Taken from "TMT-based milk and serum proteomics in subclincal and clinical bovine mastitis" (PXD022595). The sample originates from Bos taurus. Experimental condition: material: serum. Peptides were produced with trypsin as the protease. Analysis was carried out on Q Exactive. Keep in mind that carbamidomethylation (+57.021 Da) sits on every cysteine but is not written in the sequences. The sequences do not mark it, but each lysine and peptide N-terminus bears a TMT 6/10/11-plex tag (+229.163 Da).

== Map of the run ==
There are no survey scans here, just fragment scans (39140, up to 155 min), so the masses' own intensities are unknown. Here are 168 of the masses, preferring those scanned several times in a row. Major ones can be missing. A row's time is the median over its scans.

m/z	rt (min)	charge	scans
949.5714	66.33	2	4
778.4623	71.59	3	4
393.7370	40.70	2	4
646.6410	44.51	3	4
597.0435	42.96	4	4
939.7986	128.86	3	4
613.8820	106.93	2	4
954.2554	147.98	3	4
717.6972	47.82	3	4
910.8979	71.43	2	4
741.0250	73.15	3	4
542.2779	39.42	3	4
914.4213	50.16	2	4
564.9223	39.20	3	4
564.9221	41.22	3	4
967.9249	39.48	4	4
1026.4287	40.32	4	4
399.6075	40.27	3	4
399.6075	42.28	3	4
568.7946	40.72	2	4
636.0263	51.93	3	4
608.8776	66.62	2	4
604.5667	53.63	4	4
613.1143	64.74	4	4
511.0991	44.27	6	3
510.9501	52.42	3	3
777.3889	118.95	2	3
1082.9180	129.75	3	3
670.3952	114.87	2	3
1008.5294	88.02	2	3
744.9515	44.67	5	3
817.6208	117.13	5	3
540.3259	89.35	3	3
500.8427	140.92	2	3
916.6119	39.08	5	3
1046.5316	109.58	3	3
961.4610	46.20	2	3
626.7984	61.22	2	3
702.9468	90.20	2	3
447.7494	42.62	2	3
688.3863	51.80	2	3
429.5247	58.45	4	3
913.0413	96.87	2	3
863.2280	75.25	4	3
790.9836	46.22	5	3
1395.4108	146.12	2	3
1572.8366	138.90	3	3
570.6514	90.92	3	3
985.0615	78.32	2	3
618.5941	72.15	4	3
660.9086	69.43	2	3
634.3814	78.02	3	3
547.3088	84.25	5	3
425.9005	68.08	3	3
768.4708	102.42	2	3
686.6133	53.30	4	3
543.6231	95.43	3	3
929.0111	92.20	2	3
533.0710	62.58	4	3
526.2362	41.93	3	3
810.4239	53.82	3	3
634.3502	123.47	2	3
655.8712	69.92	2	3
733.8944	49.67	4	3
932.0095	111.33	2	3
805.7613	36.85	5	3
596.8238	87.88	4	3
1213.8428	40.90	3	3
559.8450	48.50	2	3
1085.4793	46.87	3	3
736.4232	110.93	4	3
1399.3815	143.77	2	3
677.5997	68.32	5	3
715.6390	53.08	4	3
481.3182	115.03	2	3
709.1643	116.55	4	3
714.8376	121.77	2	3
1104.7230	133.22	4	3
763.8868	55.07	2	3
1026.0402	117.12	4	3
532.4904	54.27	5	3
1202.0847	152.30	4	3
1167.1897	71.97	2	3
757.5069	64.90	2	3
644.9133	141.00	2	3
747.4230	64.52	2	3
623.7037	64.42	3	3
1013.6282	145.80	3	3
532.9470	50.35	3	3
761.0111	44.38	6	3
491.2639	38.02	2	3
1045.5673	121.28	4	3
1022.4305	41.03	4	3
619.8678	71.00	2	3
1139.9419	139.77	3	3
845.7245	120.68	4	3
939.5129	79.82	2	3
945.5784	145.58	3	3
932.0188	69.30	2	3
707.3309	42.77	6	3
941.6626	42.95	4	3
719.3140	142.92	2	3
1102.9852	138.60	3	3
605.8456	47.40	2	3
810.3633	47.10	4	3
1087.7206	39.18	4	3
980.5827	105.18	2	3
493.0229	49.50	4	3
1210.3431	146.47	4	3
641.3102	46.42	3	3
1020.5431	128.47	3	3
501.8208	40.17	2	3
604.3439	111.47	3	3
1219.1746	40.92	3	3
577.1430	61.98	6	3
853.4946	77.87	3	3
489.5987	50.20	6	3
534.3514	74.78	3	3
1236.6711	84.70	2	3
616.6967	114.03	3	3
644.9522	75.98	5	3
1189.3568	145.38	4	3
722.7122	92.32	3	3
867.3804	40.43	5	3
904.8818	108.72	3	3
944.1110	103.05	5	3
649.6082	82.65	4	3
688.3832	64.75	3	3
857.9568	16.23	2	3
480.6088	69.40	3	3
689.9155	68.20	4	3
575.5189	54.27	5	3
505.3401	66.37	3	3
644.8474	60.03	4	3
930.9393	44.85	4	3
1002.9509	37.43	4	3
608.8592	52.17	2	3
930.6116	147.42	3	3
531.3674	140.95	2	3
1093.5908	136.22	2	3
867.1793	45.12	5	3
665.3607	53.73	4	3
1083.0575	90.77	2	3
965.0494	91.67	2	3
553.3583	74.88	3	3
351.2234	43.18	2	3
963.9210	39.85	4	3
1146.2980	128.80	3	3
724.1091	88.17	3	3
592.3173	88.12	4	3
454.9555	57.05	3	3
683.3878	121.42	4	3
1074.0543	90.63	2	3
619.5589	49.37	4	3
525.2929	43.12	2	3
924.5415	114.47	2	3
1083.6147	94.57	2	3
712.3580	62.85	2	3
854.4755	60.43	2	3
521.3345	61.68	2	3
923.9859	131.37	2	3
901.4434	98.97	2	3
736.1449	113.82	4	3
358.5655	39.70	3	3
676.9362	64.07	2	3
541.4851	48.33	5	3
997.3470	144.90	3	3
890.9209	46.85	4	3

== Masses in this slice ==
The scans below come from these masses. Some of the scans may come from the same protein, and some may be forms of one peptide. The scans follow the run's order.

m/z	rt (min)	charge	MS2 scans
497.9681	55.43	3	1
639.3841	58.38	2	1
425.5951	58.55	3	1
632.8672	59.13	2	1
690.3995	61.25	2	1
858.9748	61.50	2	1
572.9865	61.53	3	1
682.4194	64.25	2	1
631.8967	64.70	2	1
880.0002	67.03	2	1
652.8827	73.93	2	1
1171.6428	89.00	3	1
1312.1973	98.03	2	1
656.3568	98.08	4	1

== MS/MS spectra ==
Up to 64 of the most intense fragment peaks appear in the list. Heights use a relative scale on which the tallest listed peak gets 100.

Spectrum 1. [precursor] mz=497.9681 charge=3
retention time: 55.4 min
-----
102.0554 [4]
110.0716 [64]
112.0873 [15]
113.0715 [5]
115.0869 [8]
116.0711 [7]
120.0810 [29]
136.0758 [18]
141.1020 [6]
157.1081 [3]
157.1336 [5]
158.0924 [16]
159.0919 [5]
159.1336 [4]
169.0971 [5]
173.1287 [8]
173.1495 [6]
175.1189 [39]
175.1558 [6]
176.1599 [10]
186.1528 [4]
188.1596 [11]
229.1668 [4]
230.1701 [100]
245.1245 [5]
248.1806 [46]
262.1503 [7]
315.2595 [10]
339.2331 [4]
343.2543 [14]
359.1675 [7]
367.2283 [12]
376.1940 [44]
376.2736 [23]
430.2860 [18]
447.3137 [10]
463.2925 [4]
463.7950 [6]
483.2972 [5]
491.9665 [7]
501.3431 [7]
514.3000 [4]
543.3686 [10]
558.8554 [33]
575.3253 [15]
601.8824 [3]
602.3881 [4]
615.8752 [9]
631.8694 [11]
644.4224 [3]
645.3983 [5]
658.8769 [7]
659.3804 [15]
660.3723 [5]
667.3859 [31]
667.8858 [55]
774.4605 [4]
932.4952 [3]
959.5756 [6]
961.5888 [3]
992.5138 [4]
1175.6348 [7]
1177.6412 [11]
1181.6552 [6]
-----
Peak assignments: y1 175.12; y2 262.15; y3 376.19; y8++ 575.33; b1 343.25; b2 430.29; b3 543.37; b4 644.42; b5++ 501.34; b6++ 558.86; b7++ 615.88; y1-H2O 157.11; y1-NH3 158.09; y2-NH3 245.12; y3-NH3 359.17; y6-NH3 932.50; a1 315.26; p-H2O+++ 491.97; Imm-R-NH3 112.09; intact tag 230.17
Interpretation: LSITKDNSR
Chance of being right: 0.99
Protein: a variant or close relative of Ig-like domain-containing protein (A5D7Q2)

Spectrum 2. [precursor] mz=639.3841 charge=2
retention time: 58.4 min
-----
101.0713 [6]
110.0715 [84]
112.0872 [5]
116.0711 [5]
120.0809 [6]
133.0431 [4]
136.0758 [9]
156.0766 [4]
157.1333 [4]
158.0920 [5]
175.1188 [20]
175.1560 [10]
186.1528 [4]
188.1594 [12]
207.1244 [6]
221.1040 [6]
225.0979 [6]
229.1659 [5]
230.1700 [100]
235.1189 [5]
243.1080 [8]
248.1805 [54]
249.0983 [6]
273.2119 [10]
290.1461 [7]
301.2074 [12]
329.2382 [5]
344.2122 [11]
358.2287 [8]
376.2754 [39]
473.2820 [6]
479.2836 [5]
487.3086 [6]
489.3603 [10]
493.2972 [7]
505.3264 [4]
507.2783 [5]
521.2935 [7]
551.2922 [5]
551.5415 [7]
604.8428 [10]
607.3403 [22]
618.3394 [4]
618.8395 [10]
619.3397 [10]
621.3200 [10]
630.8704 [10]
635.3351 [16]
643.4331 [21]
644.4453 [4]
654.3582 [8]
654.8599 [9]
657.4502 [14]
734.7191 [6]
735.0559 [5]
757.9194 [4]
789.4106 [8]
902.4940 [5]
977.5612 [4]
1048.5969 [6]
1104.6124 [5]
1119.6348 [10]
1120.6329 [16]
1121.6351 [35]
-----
Peak assignments: y1 376.28; y2 489.36; y4 643.43; y7 977.56; b1 301.21; b2 358.23; b3 521.29; b4 635.34; b6 789.41; b7 902.49; a1 273.21; a3 493.30; a4 607.34; p-NH3++ 630.87; Imm-Y 136.08; intact tag 230.17
Interpretation: AGYNPGLK
Chance of being right: 0.98
Protein: a variant or close relative of Ig-like domain-containing protein (A5D7Q2)

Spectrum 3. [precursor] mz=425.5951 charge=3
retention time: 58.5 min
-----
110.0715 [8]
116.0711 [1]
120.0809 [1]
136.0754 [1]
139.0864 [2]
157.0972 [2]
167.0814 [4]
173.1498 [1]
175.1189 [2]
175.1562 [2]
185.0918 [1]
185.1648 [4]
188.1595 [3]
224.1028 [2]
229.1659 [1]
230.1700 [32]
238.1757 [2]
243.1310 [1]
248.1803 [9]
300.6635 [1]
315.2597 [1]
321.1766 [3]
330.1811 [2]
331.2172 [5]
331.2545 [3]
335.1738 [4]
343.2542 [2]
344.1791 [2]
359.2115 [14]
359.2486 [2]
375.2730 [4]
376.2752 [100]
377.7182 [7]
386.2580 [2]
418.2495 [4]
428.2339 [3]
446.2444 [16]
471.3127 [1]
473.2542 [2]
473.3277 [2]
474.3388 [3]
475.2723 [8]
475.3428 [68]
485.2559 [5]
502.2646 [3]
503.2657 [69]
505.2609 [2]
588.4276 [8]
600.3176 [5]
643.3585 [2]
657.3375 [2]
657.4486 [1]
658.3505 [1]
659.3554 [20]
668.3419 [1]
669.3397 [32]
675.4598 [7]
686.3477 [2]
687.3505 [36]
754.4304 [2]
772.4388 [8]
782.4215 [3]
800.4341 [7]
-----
Peak assignments: y1 376.28; y2 475.34; y2++ 238.18; y3 588.43; y4 675.46; b1 359.21; b2 446.24; b3 503.27; b4 600.32; b5 687.35; b6 800.43; y1-NH3 359.25; y4-H2O 657.45; b2-H2O 428.23; b3-H2O 485.26; b5-H2O 669.34; b6-H2O 782.42; a1 331.22; a2 418.25; a3 475.27; a5 659.36; a6 772.44; internal PS-CO 157.10; internal PS-H2O 167.08; internal PS 185.09; intact tag 230.17
Interpretation: ESGPSLVK
Chance of being right: 0.99
Protein: Ig-like domain-containing protein (A5D7Q2)

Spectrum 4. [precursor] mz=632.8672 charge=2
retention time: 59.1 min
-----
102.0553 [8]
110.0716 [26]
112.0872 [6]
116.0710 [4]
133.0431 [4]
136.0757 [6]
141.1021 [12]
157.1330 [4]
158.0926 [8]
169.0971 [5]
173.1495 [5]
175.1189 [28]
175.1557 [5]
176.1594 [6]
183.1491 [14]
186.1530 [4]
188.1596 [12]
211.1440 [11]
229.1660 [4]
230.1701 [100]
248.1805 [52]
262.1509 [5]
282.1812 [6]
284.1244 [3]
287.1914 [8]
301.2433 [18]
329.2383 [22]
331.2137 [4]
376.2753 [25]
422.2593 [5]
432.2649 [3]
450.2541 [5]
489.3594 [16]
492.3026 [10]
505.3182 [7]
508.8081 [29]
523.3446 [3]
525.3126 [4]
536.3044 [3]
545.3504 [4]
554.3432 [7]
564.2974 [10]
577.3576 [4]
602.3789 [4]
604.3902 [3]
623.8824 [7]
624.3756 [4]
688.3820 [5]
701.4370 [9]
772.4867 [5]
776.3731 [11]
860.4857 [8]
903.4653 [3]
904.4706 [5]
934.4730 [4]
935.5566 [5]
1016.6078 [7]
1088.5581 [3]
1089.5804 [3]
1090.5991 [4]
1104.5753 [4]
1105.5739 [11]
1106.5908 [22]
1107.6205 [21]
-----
Peak assignments: y1 376.28; y2 489.36; y3 604.39; y4 701.44; b1 287.19; b2 450.25; b3 564.30; b5 776.37; a2 422.26; a3 536.30; Imm-Y 136.08; intact tag 230.17
Interpretation: GYNPDLK
Chance of being right: 0.85
Protein: a variant or close relative of Ig-like domain-containing protein (A5D7Q2)

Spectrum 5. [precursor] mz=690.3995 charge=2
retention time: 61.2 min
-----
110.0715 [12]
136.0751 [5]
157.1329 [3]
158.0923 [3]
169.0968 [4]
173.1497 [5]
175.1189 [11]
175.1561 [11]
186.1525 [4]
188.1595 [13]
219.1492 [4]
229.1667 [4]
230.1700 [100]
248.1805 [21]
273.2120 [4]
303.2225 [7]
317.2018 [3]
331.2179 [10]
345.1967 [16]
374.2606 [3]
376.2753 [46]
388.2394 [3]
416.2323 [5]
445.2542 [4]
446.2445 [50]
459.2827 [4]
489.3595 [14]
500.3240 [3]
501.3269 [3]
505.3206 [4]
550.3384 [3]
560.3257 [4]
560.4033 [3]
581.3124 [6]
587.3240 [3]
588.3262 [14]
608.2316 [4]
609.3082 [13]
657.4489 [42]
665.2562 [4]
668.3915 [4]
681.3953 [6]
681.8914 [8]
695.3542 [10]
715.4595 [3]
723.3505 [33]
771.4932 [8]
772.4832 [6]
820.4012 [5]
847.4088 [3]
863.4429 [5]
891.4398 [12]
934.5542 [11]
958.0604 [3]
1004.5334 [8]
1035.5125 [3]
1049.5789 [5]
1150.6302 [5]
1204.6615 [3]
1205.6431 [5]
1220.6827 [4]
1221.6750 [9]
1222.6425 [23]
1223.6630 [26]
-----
Peak assignments: y1 376.28; y2 489.36; y4 657.45; y5 771.49; y6 934.55; y7 1049.58; b1 331.22; b2 446.24; b3 609.31; b4 723.35; b5 820.40; b6 891.44; b7 1004.53; a1 303.22; a3 581.31; a4 695.35; a6 863.44; p-H2O++ 681.40; p-NH3++ 681.89; internal PA 169.10; Imm-Y 136.08; intact tag 230.17
Interpretation: TDYNPALK
Chance of being right: 0.99
Protein: a variant or close relative of Ig-like domain-containing protein (A5D7Q2)

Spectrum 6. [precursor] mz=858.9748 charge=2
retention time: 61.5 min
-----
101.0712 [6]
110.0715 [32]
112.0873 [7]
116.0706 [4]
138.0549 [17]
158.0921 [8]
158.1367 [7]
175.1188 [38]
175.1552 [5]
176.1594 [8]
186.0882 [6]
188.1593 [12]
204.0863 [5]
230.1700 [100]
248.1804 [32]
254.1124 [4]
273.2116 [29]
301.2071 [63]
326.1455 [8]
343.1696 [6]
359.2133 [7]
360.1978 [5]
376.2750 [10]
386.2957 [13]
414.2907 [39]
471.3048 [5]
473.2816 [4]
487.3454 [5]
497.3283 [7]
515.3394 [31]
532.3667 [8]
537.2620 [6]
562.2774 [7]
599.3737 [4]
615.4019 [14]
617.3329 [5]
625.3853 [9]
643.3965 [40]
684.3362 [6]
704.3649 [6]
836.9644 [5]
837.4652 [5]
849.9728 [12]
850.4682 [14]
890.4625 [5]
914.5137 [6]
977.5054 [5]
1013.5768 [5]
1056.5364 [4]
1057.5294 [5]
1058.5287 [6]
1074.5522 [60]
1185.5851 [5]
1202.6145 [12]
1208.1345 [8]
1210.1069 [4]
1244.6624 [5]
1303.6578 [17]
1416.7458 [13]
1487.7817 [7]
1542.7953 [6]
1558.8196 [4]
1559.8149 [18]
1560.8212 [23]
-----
Peak assignments: y1 175.12; y3 360.20; y4 473.28; y6 617.33; y7 704.36; y9 890.46; y10 977.51; y11 1074.55; y12 1202.61; y13 1303.66; y14 1416.75; b1 301.21; b2 414.29; b3 515.34; b4 643.40; b7 914.51; b8 1013.58; b11 1244.66; y1-NH3 158.09; y3-NH3 343.17; y11-H2O 1056.54; y11-NH3 1057.53; y12-NH3 1185.59; b3-H2O 497.33; b4-H2O 625.39; a1 273.21; a2 386.30; a3 487.35; a4 615.40; p-H2O++ 849.97; p-NH3++ 850.47; internal GQ 186.09; Imm-Q 101.07; Imm-R-NH3 112.09; intact tag 230.17; y11-NH3 iso1 1058.53
Interpretation: ALTQPSSVSGSLGQR
Chance of being right: 0.99
Protein: Ig lamda chain variable region (A0A6B9SF49)

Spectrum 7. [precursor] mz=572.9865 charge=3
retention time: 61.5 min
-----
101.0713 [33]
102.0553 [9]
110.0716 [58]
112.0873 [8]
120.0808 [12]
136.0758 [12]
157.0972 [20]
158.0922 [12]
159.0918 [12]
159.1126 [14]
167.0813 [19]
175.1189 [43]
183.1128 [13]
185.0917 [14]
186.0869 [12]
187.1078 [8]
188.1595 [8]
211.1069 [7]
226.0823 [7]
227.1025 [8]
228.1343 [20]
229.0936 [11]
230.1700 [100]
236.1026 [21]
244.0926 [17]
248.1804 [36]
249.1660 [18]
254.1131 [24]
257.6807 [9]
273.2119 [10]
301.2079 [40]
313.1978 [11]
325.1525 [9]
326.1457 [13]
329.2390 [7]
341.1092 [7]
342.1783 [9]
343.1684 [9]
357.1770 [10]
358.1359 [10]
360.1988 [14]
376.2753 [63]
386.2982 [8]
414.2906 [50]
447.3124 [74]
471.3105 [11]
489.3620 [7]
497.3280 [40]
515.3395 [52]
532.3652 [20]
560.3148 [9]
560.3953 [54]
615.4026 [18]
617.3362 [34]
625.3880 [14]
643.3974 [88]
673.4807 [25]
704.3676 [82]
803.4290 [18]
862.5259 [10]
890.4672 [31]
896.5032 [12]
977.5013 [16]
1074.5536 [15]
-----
The same neutral mass as scan 6, at another charge and at about the same time. The peaks in common include scan 6's b4, y1, y3, y6, y7, y9, y10 and y11.
Peak assignments: y1 175.12; y3 360.20; y5 560.31; y6 617.34; y7 704.37; y8 803.43; y9 890.47; y10 977.50; y11 1074.55; b1 301.21; b2 414.29; b3 515.34; b4 643.40; y1-NH3 158.09; y3-NH3 343.17; b3-H2O 497.33; b4-H2O 625.39; b7-H2O 896.50; a1 273.21; a2 386.30; a4 615.40; internal PS-CO 157.10; internal SV-CO 159.11; internal PS-H2O 167.08; internal PS 185.09; internal GQ 186.09; internal SV 187.11; Imm-Q 101.07; Imm-R-NH3 112.09; intact tag 230.17
Interpretation: ALTQPSSVSGSLGQR
Chance of being right: 0.99
Protein: Ig lamda chain variable region (A0A6B9SF49)

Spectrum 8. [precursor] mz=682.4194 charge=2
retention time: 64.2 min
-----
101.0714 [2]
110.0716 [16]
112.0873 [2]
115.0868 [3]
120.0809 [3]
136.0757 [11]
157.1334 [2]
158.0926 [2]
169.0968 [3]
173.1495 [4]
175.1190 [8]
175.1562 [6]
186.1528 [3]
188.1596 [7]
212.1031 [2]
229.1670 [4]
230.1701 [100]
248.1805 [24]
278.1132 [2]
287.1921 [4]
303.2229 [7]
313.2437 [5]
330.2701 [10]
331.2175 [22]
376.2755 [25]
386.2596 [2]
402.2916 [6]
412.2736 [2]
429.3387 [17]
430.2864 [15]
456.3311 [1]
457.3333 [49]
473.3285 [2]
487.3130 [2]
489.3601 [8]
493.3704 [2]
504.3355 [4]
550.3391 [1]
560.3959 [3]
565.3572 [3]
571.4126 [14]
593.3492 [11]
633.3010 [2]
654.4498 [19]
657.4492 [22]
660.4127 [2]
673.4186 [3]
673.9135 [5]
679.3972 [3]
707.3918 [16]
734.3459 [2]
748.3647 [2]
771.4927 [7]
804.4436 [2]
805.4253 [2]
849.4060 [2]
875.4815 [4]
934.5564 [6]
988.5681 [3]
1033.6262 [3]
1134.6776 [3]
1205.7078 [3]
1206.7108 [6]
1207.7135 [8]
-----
Peak assignments: y1 376.28; y2 489.36; y3 560.40; y4 657.45; y5 771.49; y6 934.56; y7 1033.63; b1 331.22; b2 430.29; b3 593.35; b4 707.39; b5 804.44; b6 875.48; b7 988.57; b2-H2O 412.27; a1 303.22; a2 402.29; a3 565.36; a4 679.40; p-H2O++ 673.42; p-NH3++ 673.91; Imm-Y 136.08; intact tag 230.17
Interpretation: TVYNPALK
Chance of being right: 0.99
Protein: a variant or close relative of Ig-like domain-containing protein (A5D7Q2)

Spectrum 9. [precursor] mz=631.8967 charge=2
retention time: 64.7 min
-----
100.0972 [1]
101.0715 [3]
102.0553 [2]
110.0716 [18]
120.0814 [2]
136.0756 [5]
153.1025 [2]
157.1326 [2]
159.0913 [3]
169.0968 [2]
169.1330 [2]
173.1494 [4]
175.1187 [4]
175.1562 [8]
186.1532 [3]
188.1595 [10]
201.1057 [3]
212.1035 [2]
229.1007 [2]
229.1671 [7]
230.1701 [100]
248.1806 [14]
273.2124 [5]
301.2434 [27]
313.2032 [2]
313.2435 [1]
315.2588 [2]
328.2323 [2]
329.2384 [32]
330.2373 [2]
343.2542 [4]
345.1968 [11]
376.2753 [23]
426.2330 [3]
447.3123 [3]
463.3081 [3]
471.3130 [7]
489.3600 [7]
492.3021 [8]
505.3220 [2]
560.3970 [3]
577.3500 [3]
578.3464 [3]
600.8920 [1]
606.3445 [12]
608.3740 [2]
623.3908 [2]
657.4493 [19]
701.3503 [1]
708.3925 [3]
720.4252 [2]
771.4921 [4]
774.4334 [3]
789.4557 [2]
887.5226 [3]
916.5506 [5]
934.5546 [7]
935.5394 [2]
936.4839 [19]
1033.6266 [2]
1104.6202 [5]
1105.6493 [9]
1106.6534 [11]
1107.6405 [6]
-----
Relative to scan 8, this peptide measures about 101.05 Da lighter. Shared peaks include scan 8's y1, y2, y3, y4, y5 and y6. Moved by the same mass: scan 8's b2 to 329.24 (b1 here), b3 to 492.30 (b2 here), b4 to 606.34 (b3 here), b6 to 774.43 (b5 here), b7 to 887.52 (b6 here).
Peak assignments: y1 376.28; y2 489.36; y3 560.40; y4 657.45; y5 771.49; y6 934.55; b1 329.24; b2 492.30; b3 606.34; b5 774.43; b6 887.52; a1 301.24; a3 578.35; Imm-Y 136.08; intact tag 230.17
Interpretation: VYNPALK
Chance of being right: 0.99
Protein: a variant or close relative of Ig-like domain-containing protein (A5D7Q2)

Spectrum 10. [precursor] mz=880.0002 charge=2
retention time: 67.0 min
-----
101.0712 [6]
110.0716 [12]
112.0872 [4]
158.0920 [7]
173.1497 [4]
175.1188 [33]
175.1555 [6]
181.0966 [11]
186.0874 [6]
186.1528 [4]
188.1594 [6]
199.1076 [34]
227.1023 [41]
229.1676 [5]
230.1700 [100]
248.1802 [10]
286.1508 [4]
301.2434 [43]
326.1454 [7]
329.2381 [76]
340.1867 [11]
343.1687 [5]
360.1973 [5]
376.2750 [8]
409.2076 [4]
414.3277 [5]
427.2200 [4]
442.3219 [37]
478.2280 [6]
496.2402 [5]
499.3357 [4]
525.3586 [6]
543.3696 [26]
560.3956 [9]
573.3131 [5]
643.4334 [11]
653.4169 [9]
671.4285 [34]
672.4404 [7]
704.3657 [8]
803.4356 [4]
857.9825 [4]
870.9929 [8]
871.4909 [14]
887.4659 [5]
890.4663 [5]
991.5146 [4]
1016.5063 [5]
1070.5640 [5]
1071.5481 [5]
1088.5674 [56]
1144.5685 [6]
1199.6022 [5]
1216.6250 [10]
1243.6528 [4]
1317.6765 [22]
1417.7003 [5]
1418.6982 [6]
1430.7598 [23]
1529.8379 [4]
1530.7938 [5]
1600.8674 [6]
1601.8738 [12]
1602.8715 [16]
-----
Peak assignments: y1 175.12; y3 360.20; y10 991.51; y11 1088.57; y12 1216.63; y13 1317.68; y14 1430.76; b1 329.24; b2 442.32; b3 543.37; b4 671.43; y1-NH3 158.09; y2-NH3 286.15; y3-NH3 343.17; y11-H2O 1070.56; y11-NH3 1071.55; y12-NH3 1199.60; b3-H2O 525.36; b4-H2O 653.42; a1 301.24; a2 414.33; a4 643.43; p-H2O++ 870.99; p-NH3++ 871.49; internal GQ 186.09; Imm-Q 101.07; Imm-R-NH3 112.09; intact tag 230.17
Interpretation: VLTQPSSVSASLGQR
Chance of being right: 0.99
Protein: a variant or close relative of Immunoglobulin light chain, lambda gene cluster (IGL@, Q1RMN8)

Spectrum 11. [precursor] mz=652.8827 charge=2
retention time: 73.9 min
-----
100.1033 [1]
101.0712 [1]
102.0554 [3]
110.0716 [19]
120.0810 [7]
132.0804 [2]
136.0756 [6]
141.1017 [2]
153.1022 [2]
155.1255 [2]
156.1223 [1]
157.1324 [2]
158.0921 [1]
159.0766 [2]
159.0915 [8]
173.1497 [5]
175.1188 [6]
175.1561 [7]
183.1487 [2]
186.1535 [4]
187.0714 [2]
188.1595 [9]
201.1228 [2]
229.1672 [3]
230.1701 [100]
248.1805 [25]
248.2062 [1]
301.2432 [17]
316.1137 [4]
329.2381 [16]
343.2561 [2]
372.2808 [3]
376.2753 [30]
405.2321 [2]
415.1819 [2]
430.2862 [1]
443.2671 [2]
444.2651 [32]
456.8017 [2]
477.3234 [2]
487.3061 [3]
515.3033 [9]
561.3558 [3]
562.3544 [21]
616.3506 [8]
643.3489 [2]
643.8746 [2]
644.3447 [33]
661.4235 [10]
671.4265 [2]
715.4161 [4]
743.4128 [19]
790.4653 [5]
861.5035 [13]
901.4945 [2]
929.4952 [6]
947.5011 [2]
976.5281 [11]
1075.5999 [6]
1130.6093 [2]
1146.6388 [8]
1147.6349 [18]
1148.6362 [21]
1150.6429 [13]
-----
Peak assignments: y1 376.28; y2 562.35; y3 661.42; y4 790.47; y5 861.50; y6 976.53; b1 329.24; b2 444.27; b3 515.30; b4 644.34; b5 743.41; b6 929.50; a1 301.24; a3 487.31; a4 616.35; a5 715.42; a6 901.49; p-H2O++ 643.87; internal DA-CO 159.08; internal DA 187.07; internal DAE 316.11; internal DAEV 415.18; Imm-E 102.06; Imm-W 159.09; intact tag 230.17
Interpretation: VDAEVWK
Chance of being right: 0.99
Protein: Ig-like domain-containing protein (A5D7Q2)

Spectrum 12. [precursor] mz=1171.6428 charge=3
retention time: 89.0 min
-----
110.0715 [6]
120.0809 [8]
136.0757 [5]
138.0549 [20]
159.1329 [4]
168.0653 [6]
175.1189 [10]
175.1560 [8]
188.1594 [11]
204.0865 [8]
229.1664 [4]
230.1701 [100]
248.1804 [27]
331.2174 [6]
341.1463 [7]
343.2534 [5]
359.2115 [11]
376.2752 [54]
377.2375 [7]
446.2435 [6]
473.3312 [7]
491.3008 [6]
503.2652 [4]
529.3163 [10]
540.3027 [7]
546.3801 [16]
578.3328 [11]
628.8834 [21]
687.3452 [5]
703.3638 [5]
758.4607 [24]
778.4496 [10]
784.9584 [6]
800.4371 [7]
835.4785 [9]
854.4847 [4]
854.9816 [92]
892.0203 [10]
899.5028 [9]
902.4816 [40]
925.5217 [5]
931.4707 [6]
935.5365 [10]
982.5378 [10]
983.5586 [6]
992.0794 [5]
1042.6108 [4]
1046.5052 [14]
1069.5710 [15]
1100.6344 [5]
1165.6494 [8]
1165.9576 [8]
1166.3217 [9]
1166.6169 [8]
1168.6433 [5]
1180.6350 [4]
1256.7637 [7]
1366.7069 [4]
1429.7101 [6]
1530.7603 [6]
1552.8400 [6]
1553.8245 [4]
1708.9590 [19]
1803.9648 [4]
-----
Against scan 3, this peptide measures about 2238.14 Da heavier. The peaks in common include scan 3's b1, b2, b3, b5, b6 and y1.
Peak assignments: y1 376.28; y2 491.30; y3 578.33; y5 778.45; y6 925.52; y7 982.54; y8 1069.57; y9 1168.64; y11 1429.71; y12 1530.76; b1 359.21; b2 446.24; b3 503.27; b5 687.35; b6 800.44; b7 899.50; b8 1256.76; b8++ 628.88; b11++ 784.96; b12++ 835.48; b13++ 892.02; b14++ 935.54; b15++ 992.08; b16++ 1042.61; b15-NH3++ 983.56; a1 331.22; p-H2O+++ 1165.65; p-NH3+++ 1165.96; Imm-F 120.08; intact tag 230.17
Interpretation: ESGPSLVKPSQTLSLTCTVSGFSLSDK
Chance of being right: 0.99
Protein: a variant or close relative of Ig-like domain-containing protein (A5D7Q2)

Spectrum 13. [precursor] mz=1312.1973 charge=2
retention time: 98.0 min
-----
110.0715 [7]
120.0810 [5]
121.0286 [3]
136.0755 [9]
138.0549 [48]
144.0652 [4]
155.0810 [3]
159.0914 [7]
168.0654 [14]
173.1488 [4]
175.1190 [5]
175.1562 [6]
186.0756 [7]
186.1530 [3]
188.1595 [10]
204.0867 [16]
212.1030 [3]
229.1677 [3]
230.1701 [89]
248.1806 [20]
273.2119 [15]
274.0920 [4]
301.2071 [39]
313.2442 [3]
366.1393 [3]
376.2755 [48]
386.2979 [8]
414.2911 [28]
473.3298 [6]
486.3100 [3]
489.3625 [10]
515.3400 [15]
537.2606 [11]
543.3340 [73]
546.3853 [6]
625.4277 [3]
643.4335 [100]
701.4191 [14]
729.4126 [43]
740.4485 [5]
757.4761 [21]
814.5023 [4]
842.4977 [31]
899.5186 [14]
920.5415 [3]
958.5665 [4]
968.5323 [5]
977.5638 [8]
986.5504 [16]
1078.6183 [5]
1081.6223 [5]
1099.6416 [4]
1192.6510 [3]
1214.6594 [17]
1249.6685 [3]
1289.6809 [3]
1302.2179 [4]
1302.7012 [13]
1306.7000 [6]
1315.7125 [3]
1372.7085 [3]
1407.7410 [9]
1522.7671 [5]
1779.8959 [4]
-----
Peak assignments: y1 376.28; y2 489.36; b1 301.21; b2 414.29; b3 543.33; b4 729.41; b5 842.50; b6 899.52; a1 273.21; a2 386.30; a3 515.34; a4 701.42; a5 814.50; Imm-F 120.08; Imm-W 159.09; intact tag 230.17
Interpretation: ALEWLGGICSGGSTSFNPALK
Chance of being right: 0.90
Protein: a variant or close relative of Ig-like domain-containing protein (A5D7Q2)

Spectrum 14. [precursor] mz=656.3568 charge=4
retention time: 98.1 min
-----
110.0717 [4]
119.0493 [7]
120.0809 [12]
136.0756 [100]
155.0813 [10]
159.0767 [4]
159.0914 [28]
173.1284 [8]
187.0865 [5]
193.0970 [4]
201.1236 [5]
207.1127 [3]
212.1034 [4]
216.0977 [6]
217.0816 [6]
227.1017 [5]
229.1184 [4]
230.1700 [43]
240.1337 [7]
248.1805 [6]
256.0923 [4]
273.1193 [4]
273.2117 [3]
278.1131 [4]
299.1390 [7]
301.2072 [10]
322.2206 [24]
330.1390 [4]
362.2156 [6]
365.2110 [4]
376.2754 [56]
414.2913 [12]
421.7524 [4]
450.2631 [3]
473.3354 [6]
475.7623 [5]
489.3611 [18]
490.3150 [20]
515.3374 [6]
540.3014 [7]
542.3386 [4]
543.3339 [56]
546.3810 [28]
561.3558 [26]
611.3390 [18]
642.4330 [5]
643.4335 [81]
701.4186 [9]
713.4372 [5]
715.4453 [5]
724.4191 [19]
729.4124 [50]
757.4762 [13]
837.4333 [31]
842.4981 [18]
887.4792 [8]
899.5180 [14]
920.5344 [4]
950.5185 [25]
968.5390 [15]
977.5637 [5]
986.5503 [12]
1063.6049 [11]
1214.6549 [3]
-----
Peak assignments: y1 376.28; y2 489.36; y3 546.38; y4 643.43; y4++ 322.22; y5 757.48; y6 920.53; y7 977.56; b1 301.21; b2 414.29; b3 543.33; b4 729.41; b5 842.50; b6 899.52; b7 986.55; b9 1214.65; b7-H2O 968.54; a1 273.21; a3 515.34; a4 701.42; internal PG 155.08; internal TG 159.08; internal SI-CO 173.13; internal SI 201.12; internal NP 212.10; internal NT 216.10; internal DT 217.08; internal ID 229.12; internal GNT 273.12; internal YN 278.11; internal TGGN 330.14; Imm-Y 136.08; Imm-W 159.09; intact tag 230.17
Interpretation: ALEWLGSIDTGGNTGYNPGLK picked at isotope +1
Chance of being right: 0.98
Protein: a variant or close relative of Ig-like domain-containing protein (A5D7Q2)

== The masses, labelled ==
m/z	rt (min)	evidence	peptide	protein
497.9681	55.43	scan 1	LSITKDNSR	a variant or close relative of Ig-like domain-containing protein (A5D7Q2)
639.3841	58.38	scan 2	AGYNPGLK	a variant or close relative of Ig-like domain-containing protein (A5D7Q2)
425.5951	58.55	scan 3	ESGPSLVK	Ig-like domain-containing protein (A5D7Q2)
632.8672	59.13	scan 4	GYNPDLK	a variant or close relative of Ig-like domain-containing protein (A5D7Q2)
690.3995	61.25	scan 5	TDYNPALK	a variant or close relative of Ig-like domain-containing protein (A5D7Q2)
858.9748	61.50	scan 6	ALTQPSSVSGSLGQR	Ig lamda chain variable region (A0A6B9SF49)
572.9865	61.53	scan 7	ALTQPSSVSGSLGQR	Ig lamda chain variable region (A0A6B9SF49)
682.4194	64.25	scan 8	TVYNPALK	a variant or close relative of Ig-like domain-containing protein (A5D7Q2)
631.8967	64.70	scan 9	VYNPALK	a variant or close relative of Ig-like domain-containing protein (A5D7Q2)
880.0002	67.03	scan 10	VLTQPSSVSASLGQR	a variant or close relative of IGL@
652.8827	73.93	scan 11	VDAEVWK	Ig-like domain-containing protein (A5D7Q2)
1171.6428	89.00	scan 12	ESGPSLVKPSQTLSLTCTVSGFSLSDK	a variant or close relative of Ig-like domain-containing protein (A5D7Q2)
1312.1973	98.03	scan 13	ALEWLGGICSGGSTSFNPALK	a variant or close relative of Ig-like domain-containing protein (A5D7Q2)
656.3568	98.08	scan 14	ALEWLGSIDTGGNTGYNPGLK picked at isotope +1	a variant or close relative of Ig-like domain-containing protein (A5D7Q2)

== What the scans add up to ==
- Scans 1, 2, 3, 4, 5, 8, 9, 11, 12, 13 and 14: 11 peptides of Ig-like domain-containing protein (A5D7Q2) or of its close relatives.